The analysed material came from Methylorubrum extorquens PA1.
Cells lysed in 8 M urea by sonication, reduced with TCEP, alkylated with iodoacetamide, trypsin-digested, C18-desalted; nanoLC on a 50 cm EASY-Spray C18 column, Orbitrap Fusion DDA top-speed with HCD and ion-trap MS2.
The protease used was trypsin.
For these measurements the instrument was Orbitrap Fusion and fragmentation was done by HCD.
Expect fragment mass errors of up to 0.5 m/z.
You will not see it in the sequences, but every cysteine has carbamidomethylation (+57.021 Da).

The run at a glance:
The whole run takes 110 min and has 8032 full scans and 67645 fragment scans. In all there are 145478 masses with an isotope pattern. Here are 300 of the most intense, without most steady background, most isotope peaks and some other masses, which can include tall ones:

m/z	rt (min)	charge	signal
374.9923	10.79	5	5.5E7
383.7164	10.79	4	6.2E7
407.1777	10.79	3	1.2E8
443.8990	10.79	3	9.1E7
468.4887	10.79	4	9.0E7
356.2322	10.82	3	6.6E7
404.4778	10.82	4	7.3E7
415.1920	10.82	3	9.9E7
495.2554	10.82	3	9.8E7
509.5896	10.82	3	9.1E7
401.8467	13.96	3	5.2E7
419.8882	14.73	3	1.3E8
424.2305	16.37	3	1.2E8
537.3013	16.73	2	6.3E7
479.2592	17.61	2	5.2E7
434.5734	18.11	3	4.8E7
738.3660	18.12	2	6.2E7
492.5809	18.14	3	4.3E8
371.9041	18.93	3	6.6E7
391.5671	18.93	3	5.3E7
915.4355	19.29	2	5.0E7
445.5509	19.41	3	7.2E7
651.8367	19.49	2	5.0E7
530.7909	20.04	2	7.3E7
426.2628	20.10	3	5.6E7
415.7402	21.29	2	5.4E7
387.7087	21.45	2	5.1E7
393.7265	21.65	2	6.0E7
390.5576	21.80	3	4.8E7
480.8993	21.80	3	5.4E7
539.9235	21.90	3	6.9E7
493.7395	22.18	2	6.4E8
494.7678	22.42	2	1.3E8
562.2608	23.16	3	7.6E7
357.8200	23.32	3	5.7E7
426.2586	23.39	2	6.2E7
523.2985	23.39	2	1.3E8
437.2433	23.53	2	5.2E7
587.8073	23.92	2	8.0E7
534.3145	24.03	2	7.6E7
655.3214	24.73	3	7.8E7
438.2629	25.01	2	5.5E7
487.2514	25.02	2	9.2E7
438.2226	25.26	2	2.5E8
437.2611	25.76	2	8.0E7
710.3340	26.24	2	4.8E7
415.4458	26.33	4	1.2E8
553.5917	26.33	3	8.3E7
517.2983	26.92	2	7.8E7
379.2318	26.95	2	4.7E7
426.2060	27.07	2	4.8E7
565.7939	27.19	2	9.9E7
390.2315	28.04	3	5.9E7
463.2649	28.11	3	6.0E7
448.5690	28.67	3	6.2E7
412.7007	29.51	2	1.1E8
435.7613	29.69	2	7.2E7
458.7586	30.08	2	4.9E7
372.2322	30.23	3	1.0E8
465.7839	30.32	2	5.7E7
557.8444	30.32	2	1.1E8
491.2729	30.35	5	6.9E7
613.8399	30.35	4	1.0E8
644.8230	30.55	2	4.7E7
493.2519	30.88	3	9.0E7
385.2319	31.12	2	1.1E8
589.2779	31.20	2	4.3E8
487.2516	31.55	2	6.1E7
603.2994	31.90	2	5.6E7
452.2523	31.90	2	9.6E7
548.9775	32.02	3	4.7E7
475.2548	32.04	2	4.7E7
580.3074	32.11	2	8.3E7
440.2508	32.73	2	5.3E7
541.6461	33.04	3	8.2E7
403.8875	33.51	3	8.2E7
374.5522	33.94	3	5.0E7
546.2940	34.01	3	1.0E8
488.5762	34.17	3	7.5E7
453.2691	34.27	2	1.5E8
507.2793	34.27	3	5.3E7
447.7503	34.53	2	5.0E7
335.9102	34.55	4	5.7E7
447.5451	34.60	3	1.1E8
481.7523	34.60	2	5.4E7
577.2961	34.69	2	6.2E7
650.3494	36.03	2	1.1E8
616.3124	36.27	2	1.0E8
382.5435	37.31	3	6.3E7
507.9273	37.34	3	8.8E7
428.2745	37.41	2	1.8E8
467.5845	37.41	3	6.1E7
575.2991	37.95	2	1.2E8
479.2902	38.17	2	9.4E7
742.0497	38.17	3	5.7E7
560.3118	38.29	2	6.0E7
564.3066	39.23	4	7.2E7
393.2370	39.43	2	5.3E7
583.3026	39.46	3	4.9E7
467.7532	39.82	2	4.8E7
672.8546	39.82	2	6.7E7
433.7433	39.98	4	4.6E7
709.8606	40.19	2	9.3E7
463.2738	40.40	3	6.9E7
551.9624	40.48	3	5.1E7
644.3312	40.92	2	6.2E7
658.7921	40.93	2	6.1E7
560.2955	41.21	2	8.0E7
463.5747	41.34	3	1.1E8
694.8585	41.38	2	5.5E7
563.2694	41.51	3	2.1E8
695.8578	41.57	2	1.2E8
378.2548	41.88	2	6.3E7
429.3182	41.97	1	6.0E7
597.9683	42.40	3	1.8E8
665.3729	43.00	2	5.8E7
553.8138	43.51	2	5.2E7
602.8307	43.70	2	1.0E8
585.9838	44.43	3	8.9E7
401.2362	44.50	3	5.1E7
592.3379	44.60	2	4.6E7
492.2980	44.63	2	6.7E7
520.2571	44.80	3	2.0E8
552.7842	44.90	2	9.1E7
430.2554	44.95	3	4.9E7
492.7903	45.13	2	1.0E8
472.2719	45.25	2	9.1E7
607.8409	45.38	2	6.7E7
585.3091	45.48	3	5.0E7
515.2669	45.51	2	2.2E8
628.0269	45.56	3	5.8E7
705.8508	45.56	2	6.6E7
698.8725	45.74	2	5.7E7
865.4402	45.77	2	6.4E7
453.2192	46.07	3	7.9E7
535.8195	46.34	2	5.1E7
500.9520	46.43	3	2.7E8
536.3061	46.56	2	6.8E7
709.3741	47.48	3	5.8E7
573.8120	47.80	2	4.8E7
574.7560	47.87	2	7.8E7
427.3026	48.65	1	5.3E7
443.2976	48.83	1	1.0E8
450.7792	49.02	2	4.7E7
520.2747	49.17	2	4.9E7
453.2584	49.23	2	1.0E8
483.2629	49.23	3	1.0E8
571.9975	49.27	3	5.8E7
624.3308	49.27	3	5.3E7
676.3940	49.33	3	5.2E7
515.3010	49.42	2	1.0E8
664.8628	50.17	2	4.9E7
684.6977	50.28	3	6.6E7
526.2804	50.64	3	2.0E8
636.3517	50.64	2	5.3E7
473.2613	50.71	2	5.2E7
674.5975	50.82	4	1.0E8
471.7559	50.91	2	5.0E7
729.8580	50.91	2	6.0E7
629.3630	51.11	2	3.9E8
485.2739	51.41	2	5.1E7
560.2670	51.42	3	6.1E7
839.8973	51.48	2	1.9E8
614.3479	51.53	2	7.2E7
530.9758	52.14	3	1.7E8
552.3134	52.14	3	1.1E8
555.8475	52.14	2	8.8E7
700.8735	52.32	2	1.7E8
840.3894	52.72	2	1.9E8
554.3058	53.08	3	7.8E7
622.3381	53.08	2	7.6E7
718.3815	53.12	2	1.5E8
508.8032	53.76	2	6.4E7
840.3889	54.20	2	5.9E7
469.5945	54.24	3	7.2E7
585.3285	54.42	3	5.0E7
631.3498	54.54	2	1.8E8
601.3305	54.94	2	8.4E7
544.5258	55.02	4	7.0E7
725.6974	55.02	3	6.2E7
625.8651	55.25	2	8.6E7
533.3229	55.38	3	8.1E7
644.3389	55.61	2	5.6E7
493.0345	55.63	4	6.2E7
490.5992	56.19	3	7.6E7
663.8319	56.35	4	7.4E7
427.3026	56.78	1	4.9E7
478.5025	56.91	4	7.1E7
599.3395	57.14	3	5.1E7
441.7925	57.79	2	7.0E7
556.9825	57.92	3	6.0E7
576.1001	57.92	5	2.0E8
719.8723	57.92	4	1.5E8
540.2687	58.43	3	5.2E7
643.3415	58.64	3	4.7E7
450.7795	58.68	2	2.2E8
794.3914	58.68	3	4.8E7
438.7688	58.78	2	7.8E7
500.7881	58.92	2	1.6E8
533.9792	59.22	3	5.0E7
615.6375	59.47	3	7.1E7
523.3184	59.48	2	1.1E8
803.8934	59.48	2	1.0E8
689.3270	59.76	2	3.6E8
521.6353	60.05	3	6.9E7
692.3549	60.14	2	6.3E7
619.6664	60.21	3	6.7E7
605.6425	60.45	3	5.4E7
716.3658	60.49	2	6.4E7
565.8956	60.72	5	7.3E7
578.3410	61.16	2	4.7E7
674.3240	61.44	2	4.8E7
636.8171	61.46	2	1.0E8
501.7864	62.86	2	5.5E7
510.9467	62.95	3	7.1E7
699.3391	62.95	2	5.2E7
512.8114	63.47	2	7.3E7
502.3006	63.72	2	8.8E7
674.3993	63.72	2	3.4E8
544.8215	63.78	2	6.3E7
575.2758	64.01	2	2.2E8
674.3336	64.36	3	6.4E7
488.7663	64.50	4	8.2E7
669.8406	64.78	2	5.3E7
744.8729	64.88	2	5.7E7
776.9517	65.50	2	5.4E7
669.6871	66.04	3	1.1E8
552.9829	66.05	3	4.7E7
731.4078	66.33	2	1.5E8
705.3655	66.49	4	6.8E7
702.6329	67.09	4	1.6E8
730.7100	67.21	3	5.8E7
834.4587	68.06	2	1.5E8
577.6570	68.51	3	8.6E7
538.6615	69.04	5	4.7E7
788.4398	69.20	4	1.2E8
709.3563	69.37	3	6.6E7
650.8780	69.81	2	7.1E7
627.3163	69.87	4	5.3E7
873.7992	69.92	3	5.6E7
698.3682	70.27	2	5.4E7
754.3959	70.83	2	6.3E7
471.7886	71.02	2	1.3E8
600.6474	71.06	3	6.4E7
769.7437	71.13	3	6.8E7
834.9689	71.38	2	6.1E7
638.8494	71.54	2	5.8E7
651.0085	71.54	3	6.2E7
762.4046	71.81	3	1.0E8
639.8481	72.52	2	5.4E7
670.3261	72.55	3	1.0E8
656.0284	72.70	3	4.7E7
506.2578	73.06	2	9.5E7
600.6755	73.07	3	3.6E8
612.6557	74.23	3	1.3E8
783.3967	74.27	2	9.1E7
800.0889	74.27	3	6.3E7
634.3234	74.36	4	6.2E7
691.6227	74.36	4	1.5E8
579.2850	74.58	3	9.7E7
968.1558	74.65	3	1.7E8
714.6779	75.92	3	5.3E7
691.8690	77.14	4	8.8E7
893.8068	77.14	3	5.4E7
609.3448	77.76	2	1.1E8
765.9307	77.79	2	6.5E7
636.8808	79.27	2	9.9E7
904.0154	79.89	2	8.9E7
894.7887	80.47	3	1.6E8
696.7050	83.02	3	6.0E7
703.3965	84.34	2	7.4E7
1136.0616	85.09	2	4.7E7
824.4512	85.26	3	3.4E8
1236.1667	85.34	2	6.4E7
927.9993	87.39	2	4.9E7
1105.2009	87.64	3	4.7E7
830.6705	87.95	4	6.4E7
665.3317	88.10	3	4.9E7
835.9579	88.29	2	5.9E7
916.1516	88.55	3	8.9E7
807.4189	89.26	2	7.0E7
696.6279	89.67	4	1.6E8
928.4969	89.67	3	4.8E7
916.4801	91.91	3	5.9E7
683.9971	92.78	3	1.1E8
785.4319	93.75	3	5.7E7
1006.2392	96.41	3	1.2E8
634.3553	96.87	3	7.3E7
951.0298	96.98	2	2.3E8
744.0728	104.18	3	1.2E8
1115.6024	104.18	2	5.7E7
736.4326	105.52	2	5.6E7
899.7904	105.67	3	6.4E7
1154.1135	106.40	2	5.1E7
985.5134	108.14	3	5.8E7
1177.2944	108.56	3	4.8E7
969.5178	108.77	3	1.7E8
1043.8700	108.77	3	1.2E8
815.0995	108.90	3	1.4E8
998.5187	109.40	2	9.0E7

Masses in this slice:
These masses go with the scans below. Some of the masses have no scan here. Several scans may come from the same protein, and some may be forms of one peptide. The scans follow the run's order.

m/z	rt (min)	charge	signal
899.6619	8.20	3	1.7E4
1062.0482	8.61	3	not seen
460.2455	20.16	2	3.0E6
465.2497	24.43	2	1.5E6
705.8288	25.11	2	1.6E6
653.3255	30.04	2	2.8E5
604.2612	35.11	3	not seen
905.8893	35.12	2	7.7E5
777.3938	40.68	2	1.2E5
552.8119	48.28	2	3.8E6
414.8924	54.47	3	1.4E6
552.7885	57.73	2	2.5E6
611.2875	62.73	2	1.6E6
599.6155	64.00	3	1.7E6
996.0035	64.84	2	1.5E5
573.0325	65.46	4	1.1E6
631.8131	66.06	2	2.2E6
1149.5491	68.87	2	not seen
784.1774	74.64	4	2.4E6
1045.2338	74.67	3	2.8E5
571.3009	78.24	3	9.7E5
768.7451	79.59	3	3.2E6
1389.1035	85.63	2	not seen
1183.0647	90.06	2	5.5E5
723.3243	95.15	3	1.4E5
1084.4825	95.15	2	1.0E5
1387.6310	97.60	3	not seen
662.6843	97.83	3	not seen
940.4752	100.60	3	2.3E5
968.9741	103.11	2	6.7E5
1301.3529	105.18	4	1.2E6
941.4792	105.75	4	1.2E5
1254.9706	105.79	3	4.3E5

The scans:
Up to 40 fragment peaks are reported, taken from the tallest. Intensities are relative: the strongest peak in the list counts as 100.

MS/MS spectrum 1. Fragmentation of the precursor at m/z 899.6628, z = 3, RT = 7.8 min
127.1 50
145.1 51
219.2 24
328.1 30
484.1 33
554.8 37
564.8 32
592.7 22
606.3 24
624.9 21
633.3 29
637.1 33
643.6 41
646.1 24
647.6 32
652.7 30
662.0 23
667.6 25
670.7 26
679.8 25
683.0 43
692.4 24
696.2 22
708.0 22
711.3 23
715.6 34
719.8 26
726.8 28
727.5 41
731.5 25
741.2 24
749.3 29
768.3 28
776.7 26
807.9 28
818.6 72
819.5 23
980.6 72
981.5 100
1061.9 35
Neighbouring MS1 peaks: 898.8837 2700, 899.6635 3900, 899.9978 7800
Fragment assignments: none
Likeliest peptide: unknown

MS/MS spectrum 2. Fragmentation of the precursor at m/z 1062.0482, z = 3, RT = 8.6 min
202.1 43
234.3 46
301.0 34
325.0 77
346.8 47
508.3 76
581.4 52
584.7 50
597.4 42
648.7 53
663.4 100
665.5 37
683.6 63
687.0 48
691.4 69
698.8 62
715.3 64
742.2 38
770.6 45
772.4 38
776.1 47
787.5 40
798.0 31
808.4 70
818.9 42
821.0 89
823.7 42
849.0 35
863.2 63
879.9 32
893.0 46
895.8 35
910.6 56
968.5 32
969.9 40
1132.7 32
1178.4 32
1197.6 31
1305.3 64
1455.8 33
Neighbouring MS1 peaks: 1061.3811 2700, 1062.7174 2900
Fragment assignments: none
Likeliest peptide: unidentified

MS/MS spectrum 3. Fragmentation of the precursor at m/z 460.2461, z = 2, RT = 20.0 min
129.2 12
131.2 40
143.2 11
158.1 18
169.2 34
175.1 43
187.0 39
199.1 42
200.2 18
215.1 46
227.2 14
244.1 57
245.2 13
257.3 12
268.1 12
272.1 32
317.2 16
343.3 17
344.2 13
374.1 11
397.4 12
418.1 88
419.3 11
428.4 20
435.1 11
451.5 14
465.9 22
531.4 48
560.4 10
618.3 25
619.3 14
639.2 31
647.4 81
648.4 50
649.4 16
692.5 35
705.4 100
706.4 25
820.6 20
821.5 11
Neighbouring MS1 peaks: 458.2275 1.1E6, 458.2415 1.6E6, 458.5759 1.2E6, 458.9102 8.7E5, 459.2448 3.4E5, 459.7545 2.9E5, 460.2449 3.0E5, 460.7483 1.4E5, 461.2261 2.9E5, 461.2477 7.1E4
Fragment assignments: 175.1 (y1) | 317.2 (y3) | 418.1 (y4) | 531.4 (y5) | 618.3 (y6) | 705.4 (y7) | 215.1 (b2) | 158.1 (y1-NH3) | 257.3 (y5-H2O 2+) | 187.0 (a2) | 451.5 (precursor-H2O 2+) | 419.3 (y4 iso1) | 706.4 (y7 iso1)
Likeliest peptide: VDSSITAAR, 0.99

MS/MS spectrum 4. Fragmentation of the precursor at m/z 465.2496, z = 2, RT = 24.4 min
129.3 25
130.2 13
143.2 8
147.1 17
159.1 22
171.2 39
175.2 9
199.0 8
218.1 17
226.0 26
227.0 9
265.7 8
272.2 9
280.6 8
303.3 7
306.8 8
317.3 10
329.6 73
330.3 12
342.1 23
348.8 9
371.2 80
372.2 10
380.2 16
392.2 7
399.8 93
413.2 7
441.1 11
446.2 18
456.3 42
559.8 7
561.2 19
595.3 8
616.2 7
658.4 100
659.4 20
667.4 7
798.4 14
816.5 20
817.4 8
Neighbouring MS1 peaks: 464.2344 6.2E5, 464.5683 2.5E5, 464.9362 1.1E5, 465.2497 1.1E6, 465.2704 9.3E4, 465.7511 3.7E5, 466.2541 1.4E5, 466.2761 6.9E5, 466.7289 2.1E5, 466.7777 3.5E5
Fragment assignments: 147.1 (y1) | 218.1 (y2) | 317.3 (y3) | 446.2 (y4) | 561.2 (y5) | 658.4 (y6) | 329.6 (y6 2+) | 380.2 (y7 2+) | 816.5 (y8) | 171.2 (b2) | 272.2 (b3) | 371.2 (y7-H2O 2+) | 798.4 (y8-H2O) | 399.8 (y8-H2O 2+) | 595.3 (b6-H2O) | 143.2 (a2) | 456.3 (precursor-H2O 2+) | 659.4 (y6 iso1) | 817.4 (y8 iso1)
Likeliest peptide: LGTPDEVAK, 0.99

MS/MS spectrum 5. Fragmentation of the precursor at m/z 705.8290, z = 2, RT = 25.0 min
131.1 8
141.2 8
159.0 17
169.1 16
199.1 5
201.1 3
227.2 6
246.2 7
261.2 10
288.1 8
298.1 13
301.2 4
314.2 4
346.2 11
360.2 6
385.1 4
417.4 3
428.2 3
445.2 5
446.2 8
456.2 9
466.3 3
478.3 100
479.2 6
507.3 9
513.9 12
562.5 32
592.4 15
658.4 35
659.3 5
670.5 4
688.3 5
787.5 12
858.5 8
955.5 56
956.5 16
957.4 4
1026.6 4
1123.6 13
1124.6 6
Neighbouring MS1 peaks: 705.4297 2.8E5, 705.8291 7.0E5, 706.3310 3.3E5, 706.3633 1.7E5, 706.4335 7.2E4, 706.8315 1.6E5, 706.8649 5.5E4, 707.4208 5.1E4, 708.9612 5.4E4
Fragment assignments: 246.2 (y2) | 446.2 (y4) | 658.4 (y6) | 787.5 (y7) | 858.5 (y8) | 955.5 (y9) | 478.3 (y9 2+) | 1026.6 (y10) | 513.9 (y10 2+) | 1123.6 (y11) | 562.5 (y11 2+) | 159.0 (b2) | 288.1 (b3) | 385.1 (b4) | 456.2 (b5) | 141.2 (b2-H2O) | 131.1 (a2) | 659.3 (y6 iso1) | 956.5 (y9 iso1) | 1124.6 (y11 iso1)
Likeliest peptide: SAEPAPAEPDAEAR, 0.99

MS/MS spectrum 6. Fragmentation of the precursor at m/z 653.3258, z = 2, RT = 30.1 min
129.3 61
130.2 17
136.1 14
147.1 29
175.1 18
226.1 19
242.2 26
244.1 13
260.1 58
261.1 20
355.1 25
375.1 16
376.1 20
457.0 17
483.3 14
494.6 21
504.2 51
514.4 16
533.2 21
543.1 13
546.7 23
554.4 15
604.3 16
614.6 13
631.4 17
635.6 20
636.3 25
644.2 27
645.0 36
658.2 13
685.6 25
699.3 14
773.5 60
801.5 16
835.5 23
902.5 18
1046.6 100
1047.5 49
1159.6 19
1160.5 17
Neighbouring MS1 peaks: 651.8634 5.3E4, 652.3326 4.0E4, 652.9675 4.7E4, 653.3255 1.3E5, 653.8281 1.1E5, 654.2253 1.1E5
Fragment assignments: 147.1 (y1) | 260.1 (y2) | 533.2 (y5) | 504.2 (b4) | 658.2 (b6) | 773.5 (b7) | 1046.6 (b10) | 1159.6 (b11) | 129.3 (y1-H2O) | 242.2 (y2-H2O) | 631.4 (y6-NH3) | 375.1 (y3 or b3) | 644.2 (precursor-H2O 2+) | 1047.5 (b10 iso1) | 1160.5 (b11 iso1)
Likeliest peptide: ARFEPGN[Deamidated]GTDLK, 0.98

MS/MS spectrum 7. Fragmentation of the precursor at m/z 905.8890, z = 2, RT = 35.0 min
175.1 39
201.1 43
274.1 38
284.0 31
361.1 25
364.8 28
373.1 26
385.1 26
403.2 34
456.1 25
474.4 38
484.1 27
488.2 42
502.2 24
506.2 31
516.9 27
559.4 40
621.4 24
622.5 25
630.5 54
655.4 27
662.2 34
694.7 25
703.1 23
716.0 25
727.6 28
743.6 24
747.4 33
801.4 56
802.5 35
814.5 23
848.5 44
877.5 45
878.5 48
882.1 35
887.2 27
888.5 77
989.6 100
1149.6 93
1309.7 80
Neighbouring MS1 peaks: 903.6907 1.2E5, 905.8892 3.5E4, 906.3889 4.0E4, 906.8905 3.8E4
Fragment assignments: 175.1 (y1) | 274.1 (y2) | 373.1 (y3) | 488.2 (y4) | 559.4 (y5) | 630.5 (y6) | 801.4 (y8) | 888.5 (y9) | 989.6 (y10) | 1149.6 (y11) | 1309.7 (y12) | 655.4 (y12 2+) | 201.1 (b2) | 403.2 (b4) | 502.2 (b5) | 662.2 (b6) | 385.1 (b4-H2O) | 484.1 (b5-H2O) | 802.5 (y8 iso1)
Likeliest peptide: AESDVCCTSGNAADVVR, 0.99

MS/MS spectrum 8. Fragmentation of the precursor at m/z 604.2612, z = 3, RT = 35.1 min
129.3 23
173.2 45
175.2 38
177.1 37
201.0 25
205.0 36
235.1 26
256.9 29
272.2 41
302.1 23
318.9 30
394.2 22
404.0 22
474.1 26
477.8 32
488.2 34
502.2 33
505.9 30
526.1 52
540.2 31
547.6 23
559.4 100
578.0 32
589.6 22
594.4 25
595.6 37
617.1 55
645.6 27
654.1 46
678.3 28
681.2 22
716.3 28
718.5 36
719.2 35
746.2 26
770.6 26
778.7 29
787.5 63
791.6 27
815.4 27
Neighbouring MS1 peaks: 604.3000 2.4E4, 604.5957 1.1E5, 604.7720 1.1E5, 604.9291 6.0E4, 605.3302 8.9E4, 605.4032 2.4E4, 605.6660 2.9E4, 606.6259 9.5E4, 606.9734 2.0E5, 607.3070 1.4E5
The same neutral mass as scan 7, at another charge and at about the same time. Shared peaks include that scan's b2, b5, y1, y4 and y5.
Fragment assignments: 175.2 (y1) | 488.2 (y4) | 559.4 (y5) | 201.0 (b2) | 502.2 (b5) | 505.9 (b9 2+) | 173.2 (a2)
Likeliest peptide: AESDVCCTSGNAADVVR, 0.90

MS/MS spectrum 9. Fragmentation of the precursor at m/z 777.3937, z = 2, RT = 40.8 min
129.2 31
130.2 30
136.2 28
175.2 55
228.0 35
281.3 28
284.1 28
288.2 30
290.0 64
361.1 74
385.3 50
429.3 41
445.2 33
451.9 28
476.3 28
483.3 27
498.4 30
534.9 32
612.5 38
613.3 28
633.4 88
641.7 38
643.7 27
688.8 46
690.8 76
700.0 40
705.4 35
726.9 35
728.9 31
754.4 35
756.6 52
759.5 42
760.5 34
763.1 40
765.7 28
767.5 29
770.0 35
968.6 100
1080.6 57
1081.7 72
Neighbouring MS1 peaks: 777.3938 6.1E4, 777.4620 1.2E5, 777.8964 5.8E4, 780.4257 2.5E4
Fragment assignments: 767.5 (y6) | 1080.6 (y9) | 175.2 (b2) | 290.0 (b3) | 361.1 (b4) | 136.2 (imm Y)
Likeliest peptide: SSDAILAEYRETAK, 0.90

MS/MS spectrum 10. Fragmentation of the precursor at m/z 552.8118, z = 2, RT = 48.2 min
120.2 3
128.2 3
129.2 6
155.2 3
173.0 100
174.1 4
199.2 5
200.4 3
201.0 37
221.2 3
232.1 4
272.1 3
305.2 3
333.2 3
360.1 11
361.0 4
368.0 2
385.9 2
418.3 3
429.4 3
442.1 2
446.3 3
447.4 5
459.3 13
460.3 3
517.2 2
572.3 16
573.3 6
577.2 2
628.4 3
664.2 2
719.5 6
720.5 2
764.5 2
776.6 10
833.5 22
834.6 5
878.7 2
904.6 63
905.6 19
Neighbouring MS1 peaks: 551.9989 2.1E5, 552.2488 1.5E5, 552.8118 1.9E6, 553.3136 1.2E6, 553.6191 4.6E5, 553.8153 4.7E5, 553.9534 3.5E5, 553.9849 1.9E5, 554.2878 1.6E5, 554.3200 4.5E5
Fragment assignments: 232.1 (y2) | 360.1 (y3) | 459.3 (y4) | 572.3 (y5) | 719.5 (y6) | 776.6 (y7) | 833.5 (y8) | 904.6 (y9) | 201.0 (b2) | 272.1 (b3) | 442.1 (y4-NH3) | 628.4 (b7-H2O) | 173.0 (a2) | 120.2 (imm F) | 460.3 (y4 iso1) | 573.3 (y5 iso1) | 720.5 (y6 iso1) | 834.6 (y8 iso1) | 905.6 (y9 iso1)
Likeliest peptide: TVAGGFLVQGR, 0.99

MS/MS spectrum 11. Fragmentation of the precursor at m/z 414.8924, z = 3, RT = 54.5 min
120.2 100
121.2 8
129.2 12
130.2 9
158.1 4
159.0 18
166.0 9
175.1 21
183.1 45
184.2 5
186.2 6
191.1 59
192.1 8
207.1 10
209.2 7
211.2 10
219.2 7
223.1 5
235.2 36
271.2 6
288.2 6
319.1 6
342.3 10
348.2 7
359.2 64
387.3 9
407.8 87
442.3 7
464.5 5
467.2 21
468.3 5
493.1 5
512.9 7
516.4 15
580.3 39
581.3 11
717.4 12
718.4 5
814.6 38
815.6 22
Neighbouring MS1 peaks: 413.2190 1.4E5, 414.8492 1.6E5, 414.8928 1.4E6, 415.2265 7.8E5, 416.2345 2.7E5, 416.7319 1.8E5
Fragment assignments: 175.1 (y1) | 467.2 (y3) | 580.3 (y4) | 717.4 (y5) | 359.2 (y5 2+) | 814.6 (y6) | 407.8 (y6 2+) | 464.5 (y7 2+) | 512.9 (y8 2+) | 342.3 (y8 3+) | 219.2 (b2) | 158.1 (y1-NH3) | 191.1 (a2) | 288.2 (a3) | 120.2 (imm F) | 468.3 (y3 iso1) | 581.3 (y4 iso1) | 718.4 (y5 iso1) | 815.6 (y6 iso1)
Likeliest peptide: AFPLPHIYER, 0.99

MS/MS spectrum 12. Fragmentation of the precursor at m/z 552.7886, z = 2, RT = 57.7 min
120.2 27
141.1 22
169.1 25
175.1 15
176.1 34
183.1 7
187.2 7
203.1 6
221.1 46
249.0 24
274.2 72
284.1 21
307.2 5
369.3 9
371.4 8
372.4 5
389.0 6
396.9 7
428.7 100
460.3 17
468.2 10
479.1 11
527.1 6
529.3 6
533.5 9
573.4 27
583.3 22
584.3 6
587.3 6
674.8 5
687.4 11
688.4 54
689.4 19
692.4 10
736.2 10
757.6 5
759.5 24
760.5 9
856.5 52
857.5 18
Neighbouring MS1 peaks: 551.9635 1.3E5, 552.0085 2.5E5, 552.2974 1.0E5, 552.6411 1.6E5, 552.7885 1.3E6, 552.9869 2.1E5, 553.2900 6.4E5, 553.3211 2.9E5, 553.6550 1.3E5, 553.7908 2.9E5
Fragment assignments: 175.1 (y1) | 274.2 (y2) | 460.3 (y4) | 573.4 (y5) | 688.4 (y6) | 759.5 (y7) | 856.5 (y8) | 428.7 (y8 2+) | 249.0 (b2) | 221.1 (a2) | 689.4 (y6 iso1) | 760.5 (y7 iso1) | 857.5 (y8 iso1)
Likeliest peptide: FTPADIADVR, 0.99

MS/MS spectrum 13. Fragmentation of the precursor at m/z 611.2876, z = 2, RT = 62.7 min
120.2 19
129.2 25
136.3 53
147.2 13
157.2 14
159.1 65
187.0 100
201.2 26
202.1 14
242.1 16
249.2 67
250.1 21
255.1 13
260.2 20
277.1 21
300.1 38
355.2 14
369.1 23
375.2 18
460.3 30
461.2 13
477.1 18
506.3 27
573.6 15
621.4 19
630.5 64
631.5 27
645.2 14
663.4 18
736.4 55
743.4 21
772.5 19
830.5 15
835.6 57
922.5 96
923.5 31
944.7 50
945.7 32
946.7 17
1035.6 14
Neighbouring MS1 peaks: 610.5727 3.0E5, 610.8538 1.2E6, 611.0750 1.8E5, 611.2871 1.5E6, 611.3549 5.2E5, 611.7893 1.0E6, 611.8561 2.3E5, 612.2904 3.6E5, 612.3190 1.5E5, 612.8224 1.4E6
Fragment assignments: 147.2 (y1) | 260.2 (y2) | 375.2 (y3) | 506.3 (y4) | 621.4 (y5) | 736.4 (y6) | 835.6 (y7) | 922.5 (y8) | 1035.6 (y9) | 187.0 (b2) | 300.1 (b3) | 129.2 (y1-H2O) | 242.1 (y2-H2O) | 369.1 (b4-H2O) | 159.1 (a2) | 923.5 (y8 iso1)
Likeliest peptide: DALSVDDMDLK, 0.99

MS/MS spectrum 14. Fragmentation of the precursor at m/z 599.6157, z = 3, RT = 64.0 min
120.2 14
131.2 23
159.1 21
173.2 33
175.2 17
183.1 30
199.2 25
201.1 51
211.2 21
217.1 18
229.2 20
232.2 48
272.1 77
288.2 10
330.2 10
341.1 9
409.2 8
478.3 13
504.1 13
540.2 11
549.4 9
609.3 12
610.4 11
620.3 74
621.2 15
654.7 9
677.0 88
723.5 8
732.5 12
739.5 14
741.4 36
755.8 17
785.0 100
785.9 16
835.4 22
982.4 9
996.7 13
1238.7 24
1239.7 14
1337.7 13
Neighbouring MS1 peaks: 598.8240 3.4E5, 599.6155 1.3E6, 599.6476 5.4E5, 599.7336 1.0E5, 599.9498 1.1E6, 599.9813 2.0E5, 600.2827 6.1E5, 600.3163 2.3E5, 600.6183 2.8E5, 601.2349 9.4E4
Fragment assignments: 175.2 (y1) | 232.2 (y2) | 478.3 (y4) | 609.3 (y5) | 835.4 (y7) | 982.4 (y8) | 620.3 (y10 2+) | 677.0 (y11 2+) | 741.4 (y12 2+) | 785.0 (y13 2+) | 229.2 (b2) | 409.2 (y7-H2O 2+) | 732.5 (y12-H2O 2+) | 211.2 (b2-H2O) | 201.1 (a2) | 288.2 (a3) | 330.2 (y3-NH3 or b6 2+) | 120.2 (imm F)
Likeliest peptide: EVSELTRFPEMMDGR, 0.99

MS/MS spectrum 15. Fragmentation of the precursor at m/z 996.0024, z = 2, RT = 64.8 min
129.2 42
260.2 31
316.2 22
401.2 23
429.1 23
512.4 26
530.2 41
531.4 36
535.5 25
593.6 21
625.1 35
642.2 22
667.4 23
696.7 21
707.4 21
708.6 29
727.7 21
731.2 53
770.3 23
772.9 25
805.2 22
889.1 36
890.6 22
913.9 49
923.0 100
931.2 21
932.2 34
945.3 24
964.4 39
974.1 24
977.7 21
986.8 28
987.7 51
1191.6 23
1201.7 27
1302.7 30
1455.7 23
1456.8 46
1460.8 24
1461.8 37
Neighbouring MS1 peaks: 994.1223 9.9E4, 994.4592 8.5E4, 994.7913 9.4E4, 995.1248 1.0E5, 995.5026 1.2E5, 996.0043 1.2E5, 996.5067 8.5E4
Fragment assignments: none
Likeliest peptide: no peptide assigned

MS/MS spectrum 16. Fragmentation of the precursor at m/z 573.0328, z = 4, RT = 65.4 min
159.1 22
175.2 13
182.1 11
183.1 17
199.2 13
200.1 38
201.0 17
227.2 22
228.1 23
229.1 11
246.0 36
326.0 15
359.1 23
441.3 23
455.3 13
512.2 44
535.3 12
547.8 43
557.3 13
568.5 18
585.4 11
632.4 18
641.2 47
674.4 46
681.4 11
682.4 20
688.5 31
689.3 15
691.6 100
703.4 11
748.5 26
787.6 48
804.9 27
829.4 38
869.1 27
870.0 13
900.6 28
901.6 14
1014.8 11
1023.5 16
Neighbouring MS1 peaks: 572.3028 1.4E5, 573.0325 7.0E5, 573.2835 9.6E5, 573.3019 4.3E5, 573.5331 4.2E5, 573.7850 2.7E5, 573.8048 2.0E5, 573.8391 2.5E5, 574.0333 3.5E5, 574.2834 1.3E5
Fragment assignments: 175.2 (y1) | 441.3 (y3) | 829.4 (y6) | 1023.5 (y8) | 512.2 (y8 2+) | 547.8 (y9 2+) | 641.2 (y10 2+) | 691.6 (y11 2+) | 869.1 (y14 2+) | 682.4 (b6) | 535.3 (b5-H2O) | 200.1 (a2) | 159.1 (imm W)
Likeliest peptide: QVPEVELLTWAGHCEVHER, 0.99

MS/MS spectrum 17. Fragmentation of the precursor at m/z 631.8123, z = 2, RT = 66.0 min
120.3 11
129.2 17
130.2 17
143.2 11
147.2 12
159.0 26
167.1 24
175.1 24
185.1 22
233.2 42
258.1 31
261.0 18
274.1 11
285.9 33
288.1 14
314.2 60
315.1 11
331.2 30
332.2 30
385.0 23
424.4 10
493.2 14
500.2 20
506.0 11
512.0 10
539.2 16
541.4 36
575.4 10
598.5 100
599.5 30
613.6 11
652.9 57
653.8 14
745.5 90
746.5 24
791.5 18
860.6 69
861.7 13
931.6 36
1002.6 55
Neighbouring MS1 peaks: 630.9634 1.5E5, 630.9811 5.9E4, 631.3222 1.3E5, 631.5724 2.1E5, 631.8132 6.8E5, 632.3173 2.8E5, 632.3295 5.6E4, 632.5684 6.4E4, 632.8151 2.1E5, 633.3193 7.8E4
Fragment assignments: 175.1 (y1) | 274.1 (y2) | 331.2 (y3) | 541.4 (y5) | 598.5 (y6) | 745.5 (y7) | 860.6 (y8) | 931.6 (y9) | 1002.6 (y10) | 261.0 (b2) | 332.2 (b3) | 314.2 (b3-H2O) | 500.2 (b5-H2O) | 233.2 (a2) | 120.3 (imm F) | 599.5 (y6 iso1) | 746.5 (y7 iso1) | 861.7 (y8 iso1)
Likeliest peptide: EMAADFGPLGVR, 0.99

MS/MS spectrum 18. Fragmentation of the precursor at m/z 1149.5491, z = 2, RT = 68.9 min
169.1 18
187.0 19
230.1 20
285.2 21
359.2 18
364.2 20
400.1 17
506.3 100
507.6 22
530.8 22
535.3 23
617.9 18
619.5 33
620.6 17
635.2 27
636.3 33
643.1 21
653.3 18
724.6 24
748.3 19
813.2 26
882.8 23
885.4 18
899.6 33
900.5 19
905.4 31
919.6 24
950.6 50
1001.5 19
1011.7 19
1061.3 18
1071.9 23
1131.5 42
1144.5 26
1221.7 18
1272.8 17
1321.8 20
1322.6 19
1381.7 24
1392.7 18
Fragment assignments: 506.3 (y4) | 619.5 (y5) | 950.6 (y8) | 1381.7 (y13) | 285.2 (b3) | 400.1 (b4) | 899.6 (b9-H2O) | 620.6 (y5 iso1)
Likeliest peptide: NGIDSTTVEGASDTPYALPAYR, 0.90

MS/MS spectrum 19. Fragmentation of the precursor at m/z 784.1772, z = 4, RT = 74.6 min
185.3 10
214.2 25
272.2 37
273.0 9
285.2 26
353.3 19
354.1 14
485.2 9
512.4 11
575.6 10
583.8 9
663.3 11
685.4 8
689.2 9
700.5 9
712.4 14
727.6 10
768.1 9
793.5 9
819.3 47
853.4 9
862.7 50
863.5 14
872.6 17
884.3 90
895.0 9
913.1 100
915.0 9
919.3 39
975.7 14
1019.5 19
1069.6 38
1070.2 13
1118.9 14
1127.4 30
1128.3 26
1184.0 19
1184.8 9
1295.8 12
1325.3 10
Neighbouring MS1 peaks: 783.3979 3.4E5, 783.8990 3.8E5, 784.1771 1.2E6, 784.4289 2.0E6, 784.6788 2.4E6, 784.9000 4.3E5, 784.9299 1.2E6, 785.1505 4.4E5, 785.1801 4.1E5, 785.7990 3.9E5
Fragment assignments: 819.3 (y14 2+) | 862.7 (y15 2+) | 575.6 (y15 3+) | 919.3 (y16 2+) | 975.7 (y17 2+) | 1019.5 (y18 2+) | 1069.6 (y19 2+) | 1127.4 (y20 2+) | 1184.0 (y21 2+) | 1325.3 (y24 2+) | 913.1 (y25 3+) | 214.2 (b2) | 285.2 (b3) | 485.2 (b5) | 853.4 (a9 or y15-H2O 2+)
Likeliest peptide: VNAISPGEIDTSILSPGTDKLVEQIPQRR, 0.90

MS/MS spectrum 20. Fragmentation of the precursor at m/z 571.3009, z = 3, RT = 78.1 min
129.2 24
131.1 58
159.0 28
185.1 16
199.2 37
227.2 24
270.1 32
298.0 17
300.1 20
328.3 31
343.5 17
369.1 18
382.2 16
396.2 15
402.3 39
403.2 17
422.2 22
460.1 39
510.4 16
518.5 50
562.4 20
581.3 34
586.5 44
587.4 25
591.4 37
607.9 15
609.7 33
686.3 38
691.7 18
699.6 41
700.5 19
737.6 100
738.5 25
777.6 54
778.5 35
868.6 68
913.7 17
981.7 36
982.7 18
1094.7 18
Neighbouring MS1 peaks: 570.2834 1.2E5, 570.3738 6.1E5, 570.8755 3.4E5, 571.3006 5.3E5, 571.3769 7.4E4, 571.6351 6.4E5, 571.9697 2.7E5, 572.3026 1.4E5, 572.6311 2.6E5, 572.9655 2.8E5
Fragment assignments: 510.4 (y4) | 581.3 (y5) | 737.6 (y7) | 868.6 (y8) | 981.7 (y9) | 328.3 (y9 3+) | 1094.7 (y10) | 777.6 (y14 2+) | 159.0 (b2) | 129.2 (y1-H2O) | 131.1 (a2) | 738.5 (y7 iso1) | 982.7 (y9 iso1)
Likeliest peptide: GTPSDCIIMGVAHILK, 0.99

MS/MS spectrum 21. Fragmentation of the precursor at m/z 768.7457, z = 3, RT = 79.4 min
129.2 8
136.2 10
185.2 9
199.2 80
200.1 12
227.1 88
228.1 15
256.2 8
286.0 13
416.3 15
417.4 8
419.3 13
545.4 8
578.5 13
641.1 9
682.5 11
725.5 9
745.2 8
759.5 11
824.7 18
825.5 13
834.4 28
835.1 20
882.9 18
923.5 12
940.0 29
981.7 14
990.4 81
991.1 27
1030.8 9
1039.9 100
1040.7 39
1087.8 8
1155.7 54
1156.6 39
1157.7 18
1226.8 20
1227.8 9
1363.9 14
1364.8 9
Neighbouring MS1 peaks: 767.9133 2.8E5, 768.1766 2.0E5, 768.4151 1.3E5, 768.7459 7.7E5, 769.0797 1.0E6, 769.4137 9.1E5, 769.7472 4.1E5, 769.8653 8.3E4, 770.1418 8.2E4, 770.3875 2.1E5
Fragment assignments: 416.3 (y4) | 545.4 (y5) | 759.5 (y7) | 1155.7 (y11) | 578.5 (y11 2+) | 1226.8 (y12) | 1363.9 (y13) | 682.5 (y13 2+) | 882.9 (y17 2+) | 940.0 (y18 2+) | 990.4 (y19 2+) | 1039.9 (y20 2+) | 227.1 (b2) | 923.5 (b9-H2O) | 199.2 (a2) | 1156.6 (y11 iso1) | 1227.8 (y12 iso1) | 1364.8 (y13 iso1)
Likeliest peptide: ILVTNDDGIHAPGLETLEGIAR, 0.99

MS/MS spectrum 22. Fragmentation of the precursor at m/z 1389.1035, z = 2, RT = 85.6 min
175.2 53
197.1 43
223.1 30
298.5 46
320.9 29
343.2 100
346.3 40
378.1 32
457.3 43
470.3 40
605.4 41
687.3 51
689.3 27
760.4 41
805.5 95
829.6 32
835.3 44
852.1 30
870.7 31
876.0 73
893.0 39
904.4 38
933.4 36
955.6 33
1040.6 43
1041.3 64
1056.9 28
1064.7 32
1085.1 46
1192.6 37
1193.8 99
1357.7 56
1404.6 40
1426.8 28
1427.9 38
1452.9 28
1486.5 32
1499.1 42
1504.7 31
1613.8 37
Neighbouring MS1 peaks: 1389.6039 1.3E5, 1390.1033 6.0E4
Fragment assignments: 175.2 (y1) | 343.2 (y3) | 605.4 (y5) | 805.5 (y7) | 904.4 (y8) | 1064.7 (y9) | 1193.8 (y10) | 1427.9 (y12) | 1613.8 (y14)
Likeliest peptide: ELSYNNLNDTDAAYECVAEFDPAR, 0.90

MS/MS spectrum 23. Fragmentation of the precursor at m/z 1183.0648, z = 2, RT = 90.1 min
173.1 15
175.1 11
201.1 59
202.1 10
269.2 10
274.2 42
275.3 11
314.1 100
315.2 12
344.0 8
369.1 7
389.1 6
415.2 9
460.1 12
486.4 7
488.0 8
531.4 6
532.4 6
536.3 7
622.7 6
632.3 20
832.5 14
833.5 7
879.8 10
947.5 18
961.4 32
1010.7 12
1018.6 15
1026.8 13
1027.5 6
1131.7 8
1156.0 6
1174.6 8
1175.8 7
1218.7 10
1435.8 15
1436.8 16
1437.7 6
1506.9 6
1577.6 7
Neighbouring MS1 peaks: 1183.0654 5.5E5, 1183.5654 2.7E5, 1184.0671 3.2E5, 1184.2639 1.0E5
Fragment assignments: 175.1 (y1) | 274.2 (y2) | 389.1 (y3) | 531.4 (y5) | 632.3 (y6) | 832.5 (y8) | 947.5 (y9) | 1018.6 (y10) | 1131.7 (y11) | 1218.7 (y12) | 1435.8 (y14) | 1506.9 (y15) | 961.4 (y19 2+) | 1026.8 (y20 2+) | 201.1 (b2) | 314.1 (b3) | 173.1 (a2) | 833.5 (y8 iso1) | 1436.8 (y14 iso1)
Likeliest peptide: TVLMPDMAAGCSLADSITAADVR, 0.99

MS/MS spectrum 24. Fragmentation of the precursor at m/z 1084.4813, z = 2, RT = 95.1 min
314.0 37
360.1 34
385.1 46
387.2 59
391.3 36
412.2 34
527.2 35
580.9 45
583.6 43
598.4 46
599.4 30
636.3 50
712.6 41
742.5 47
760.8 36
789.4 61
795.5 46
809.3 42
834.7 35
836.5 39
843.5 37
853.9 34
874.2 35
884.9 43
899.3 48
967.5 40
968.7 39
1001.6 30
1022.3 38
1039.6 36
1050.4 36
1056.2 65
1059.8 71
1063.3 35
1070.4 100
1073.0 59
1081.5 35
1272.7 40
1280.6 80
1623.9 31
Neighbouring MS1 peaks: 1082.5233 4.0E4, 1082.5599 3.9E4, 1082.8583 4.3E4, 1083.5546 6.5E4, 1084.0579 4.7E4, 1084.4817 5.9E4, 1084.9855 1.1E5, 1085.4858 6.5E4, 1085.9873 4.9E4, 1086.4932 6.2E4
Fragment assignments: 391.3 (y3) | 636.3 (y5) | 836.5 (y7) | 967.5 (y8) | 1280.6 (y11) | 1623.9 (y14) | 789.4 (b8) | 412.2 (b5-H2O) | 527.2 (b6-H2O)
Likeliest peptide: SAEAADEDVAEIMAENMMLK, 0.90

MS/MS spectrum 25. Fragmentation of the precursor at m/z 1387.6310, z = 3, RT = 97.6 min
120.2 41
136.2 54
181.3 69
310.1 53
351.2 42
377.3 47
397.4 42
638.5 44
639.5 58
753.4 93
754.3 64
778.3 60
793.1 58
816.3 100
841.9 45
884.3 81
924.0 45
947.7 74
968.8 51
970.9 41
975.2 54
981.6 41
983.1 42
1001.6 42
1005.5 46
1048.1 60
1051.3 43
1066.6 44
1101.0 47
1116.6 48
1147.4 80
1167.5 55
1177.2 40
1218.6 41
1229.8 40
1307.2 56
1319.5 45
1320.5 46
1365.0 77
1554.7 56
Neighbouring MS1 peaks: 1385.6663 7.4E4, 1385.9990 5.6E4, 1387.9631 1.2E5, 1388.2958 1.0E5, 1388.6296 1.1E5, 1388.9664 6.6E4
Fragment assignments: 377.3 (y3) | 639.5 (y5) | 753.4 (y6) | 884.3 (y7) | 1554.7 (b14) | 120.2 (imm F) | 136.2 (imm Y)
Likeliest peptide: ESYPGITVIAHPECPPDVVEASDFSGSTAMMMNYVTEK with an M+1 precursor, 0.45; or ESYPGITVIAHPECPPDVVEASDFSGSTAMMMN[Deamidated]YVTEK, 0.15
A deamidated peptide is hard to tell from a heavier isotope of the unmodified one.

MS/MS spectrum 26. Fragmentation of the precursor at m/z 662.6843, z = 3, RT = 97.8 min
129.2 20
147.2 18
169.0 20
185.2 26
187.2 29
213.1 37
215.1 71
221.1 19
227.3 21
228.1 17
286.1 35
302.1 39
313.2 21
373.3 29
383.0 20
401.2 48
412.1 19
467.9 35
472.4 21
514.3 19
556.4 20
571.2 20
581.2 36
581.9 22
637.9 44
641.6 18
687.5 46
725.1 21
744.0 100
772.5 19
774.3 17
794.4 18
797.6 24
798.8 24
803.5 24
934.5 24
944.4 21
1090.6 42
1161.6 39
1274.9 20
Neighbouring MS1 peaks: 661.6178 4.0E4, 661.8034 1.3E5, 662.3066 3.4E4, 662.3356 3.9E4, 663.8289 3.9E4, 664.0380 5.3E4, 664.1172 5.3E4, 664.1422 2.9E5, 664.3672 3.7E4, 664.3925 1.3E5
Fragment assignments: 147.2 (y1) | 934.5 (y8) | 467.9 (y8 2+) | 1090.6 (y10) | 1161.6 (y11) | 581.2 (y11 2+) | 637.9 (y12 2+) | 687.5 (y13 2+) | 744.0 (y14 2+) | 944.4 (y18 2+) | 215.1 (b2) | 286.1 (b3) | 401.2 (b4) | 129.2 (y1-H2O) | 187.2 (a2) | 797.6 (y7 or a8)
Likeliest peptide: VDADVIVLAGVHFMAETAK, 0.99

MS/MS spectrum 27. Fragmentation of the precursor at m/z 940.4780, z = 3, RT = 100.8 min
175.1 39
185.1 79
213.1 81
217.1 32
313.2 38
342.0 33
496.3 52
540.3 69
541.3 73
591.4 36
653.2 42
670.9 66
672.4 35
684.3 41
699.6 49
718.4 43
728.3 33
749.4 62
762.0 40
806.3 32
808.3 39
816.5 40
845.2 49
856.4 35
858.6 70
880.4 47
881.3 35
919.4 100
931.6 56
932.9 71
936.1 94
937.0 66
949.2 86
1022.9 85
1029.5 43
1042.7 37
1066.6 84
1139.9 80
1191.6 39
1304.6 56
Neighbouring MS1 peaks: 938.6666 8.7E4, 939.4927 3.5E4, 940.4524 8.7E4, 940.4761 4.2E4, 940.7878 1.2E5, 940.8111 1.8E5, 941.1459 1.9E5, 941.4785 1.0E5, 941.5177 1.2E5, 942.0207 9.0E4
Fragment assignments: 175.1 (y1) | 816.5 (y7) | 1042.7 (y9) | 949.2 (y17 2+) | 1022.9 (y18 2+) | 1139.9 (y20 2+) | 1304.6 (y23 2+) | 213.1 (b2) | 342.0 (b3) | 684.3 (b12 2+) | 185.1 (a2)
Likeliest peptide: VLEAEFSFPYLAHAAMEPLNATIER, 0.90

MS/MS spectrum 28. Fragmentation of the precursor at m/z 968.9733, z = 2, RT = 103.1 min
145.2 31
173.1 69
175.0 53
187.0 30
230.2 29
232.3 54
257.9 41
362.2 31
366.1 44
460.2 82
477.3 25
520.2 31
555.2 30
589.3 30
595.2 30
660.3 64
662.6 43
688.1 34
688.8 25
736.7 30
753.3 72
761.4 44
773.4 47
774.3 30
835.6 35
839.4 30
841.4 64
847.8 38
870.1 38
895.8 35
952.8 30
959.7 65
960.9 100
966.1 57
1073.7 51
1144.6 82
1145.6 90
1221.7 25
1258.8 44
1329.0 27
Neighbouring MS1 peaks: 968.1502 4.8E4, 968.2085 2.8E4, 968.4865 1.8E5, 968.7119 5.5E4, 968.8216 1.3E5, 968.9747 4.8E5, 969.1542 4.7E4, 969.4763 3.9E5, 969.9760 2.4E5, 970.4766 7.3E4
Fragment assignments: 175.0 (y1) | 460.2 (y4) | 589.3 (y5) | 660.3 (y6) | 773.4 (y7) | 1073.7 (y9) | 1144.6 (y10) | 839.4 (y15 2+) | 173.1 (b2) | 520.2 (b5-H2O) | 145.2 (a2) | 232.3 (y2 or a3) | 960.9 (precursor-NH3 2+) | 774.3 (y7 iso1)
Likeliest peptide: TASYDAAIANWLAEVEGR, 0.99

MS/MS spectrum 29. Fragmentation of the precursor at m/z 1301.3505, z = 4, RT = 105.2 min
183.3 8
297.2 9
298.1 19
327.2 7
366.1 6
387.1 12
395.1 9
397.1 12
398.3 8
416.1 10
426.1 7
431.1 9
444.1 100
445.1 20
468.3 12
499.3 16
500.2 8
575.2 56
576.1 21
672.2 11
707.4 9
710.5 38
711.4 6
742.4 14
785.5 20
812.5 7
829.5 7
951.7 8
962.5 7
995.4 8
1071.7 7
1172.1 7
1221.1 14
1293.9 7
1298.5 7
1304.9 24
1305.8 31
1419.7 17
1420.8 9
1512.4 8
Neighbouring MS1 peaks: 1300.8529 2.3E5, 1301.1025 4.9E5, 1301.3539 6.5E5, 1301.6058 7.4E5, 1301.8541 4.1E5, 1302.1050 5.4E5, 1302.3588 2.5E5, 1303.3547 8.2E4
Fragment assignments: none
Likeliest peptide: none found

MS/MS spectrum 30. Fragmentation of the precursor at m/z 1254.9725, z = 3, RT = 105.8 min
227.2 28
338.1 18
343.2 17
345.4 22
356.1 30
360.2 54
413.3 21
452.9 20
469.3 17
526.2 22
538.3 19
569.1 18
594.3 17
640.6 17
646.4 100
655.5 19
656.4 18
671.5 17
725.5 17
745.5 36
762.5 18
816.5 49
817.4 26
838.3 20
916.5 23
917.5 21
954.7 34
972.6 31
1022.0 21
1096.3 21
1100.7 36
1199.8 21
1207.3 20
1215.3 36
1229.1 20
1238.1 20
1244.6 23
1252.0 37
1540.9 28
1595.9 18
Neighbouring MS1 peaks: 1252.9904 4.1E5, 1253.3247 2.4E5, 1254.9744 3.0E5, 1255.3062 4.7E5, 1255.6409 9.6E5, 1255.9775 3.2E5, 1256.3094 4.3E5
Fragment assignments: 360.2 (y3) | 646.4 (y6) | 745.5 (y7) | 816.5 (y8) | 972.6 (y10) | 1100.7 (y11) | 1199.8 (y12) | 1540.9 (y15) | 1022.0 (y19 2+) | 227.2 (b2) | 356.1 (b3) | 469.3 (b4) | 526.2 (b5) | 343.2 (y3-NH3) | 817.4 (y8 iso1)
Likeliest peptide: ILEIGIEPGILVNVNFPDCEPEDVQGVAVSAQGQR, 0.90

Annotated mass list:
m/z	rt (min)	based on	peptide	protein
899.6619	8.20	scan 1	unlabelled	-
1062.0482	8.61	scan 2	unlabelled	-
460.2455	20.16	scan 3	VDSSITAAR	purH
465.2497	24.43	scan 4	LGTPDEVAK	fixR
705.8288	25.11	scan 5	SAEPAPAEPDAEAR	ATPase (A0AAX3WGT6)
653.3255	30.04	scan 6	ARFEPGN[Deamidated]GTDLK	surE
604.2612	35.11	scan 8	AESDVCCTSGNAADVVR	nadA
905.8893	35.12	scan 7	AESDVCCTSGNAADVVR	nadA
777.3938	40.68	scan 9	SSDAILAEYRETAK	Xanthine dehydrogenase family protein molybdopterin-binding subunit (A0AAX3WJ36)
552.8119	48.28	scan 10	TVAGGFLVQGR	purH
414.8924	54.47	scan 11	AFPLPHIYER	nadA
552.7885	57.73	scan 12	FTPADIADVR	nadA
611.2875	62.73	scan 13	DALSVDDMDLK	purH
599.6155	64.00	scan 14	EVSELTRFPEMMDGR	purH
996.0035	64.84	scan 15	unlabelled	-
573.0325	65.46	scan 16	QVPEVELLTWAGHCEVHER	nadA
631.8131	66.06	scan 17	EMAADFGPLGVR	fixR
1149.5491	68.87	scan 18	NGIDSTTVEGASDTPYALPAYR	Xanthine dehydrogenase family protein molybdopterin-binding subunit (A0AAX3WJ36)
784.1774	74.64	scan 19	VNAISPGEIDTSILSPGTDKLVEQIPQRR	fixR
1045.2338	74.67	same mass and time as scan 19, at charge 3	VNAISPGEIDTSILSPGTDKLVEQIPQRR	fixR
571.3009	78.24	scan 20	GTPSDCIIMGVAHILK	surE
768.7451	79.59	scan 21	ILVTNDDGIHAPGLETLEGIAR	surE
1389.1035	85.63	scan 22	ELSYNNLNDTDAAYECVAEFDPAR	purH
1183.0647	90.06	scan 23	TVLMPDMAAGCSLADSITAADVR	nadA
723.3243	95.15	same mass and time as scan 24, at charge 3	SAEAADEDVAEIMAENMMLK	ATPase (A0AAX3WGT6)
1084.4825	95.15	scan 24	SAEAADEDVAEIMAENMMLK	ATPase (A0AAX3WGT6)
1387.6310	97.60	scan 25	ESYPGITVIAHPECPPDVVEASDFSGSTAMMMNYVTEK with an M+1 precursor (only a guess)	nadA, if the peptide is right
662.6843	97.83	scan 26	VDADVIVLAGVHFMAETAK	nadA
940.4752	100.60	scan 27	VLEAEFSFPYLAHAAMEPLNATIER	Xanthine dehydrogenase family protein molybdopterin-binding subunit (A0AAX3WJ36)
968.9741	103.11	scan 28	TASYDAAIANWLAEVEGR	purH
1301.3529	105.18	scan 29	unlabelled	-
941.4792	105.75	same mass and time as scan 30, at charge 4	ILEIGIEPGILVNVNFPDCEPEDVQGVAVSAQGQR	surE
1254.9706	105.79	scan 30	ILEIGIEPGILVNVNFPDCEPEDVQGVAVSAQGQR	surE

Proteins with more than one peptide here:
- Scans 3, 10, 13, 14, 22 and 28: 6 peptides of Bifunctional purine biosynthesis protein PurH (purH, B7KPP2, Methylorubrum extorquens). These scans cover residues 54-68, 185-202, 252-275, 377-398 and 447-455 of its 532 residues.
- Scans 4, 17 and 19: 3 peptides of Short-chain dehydrogenase/reductase SDR (fixR, A0A2N9AK72, Methylorubrum extorquens). These scans cover residues 175-224 of its 250 residues.
- Scans 5 and 24: 2 peptides of ATPase (KEC54_03560, A0AAX3WGT6, Methylorubrum extorquens). These scans cover residues 59-72 and 87-106 of its 168 residues.
- Scans 6, 20, 21 and 30: 4 peptides of 5'-nucleotidase SurE (surE, A9VY48, Methylorubrum extorquens). These scans cover residues 3-24, 66-81, 152-186 and 212-223 of its 254 residues.
- Scans 7, 8, 11, 12, 16, 23 and 26: 6 peptides of Quinolinate synthase (nadA, A0AAX3W8X3, Methylorubrum extorquens). These scans cover residues 15-24, 86-104, 111-133, 156-172 and 194-222 of its 347 residues. Scan 25 may belong here too.
- Scans 9, 18 and 27: 3 peptides of Xanthine dehydrogenase family protein molybdopterin-binding subunit (KEC54_04570, A0AAX3WJ36, Methylorubrum extorquens). These scans cover residues 300-313, 335-359 and 488-509 of its 731 residues.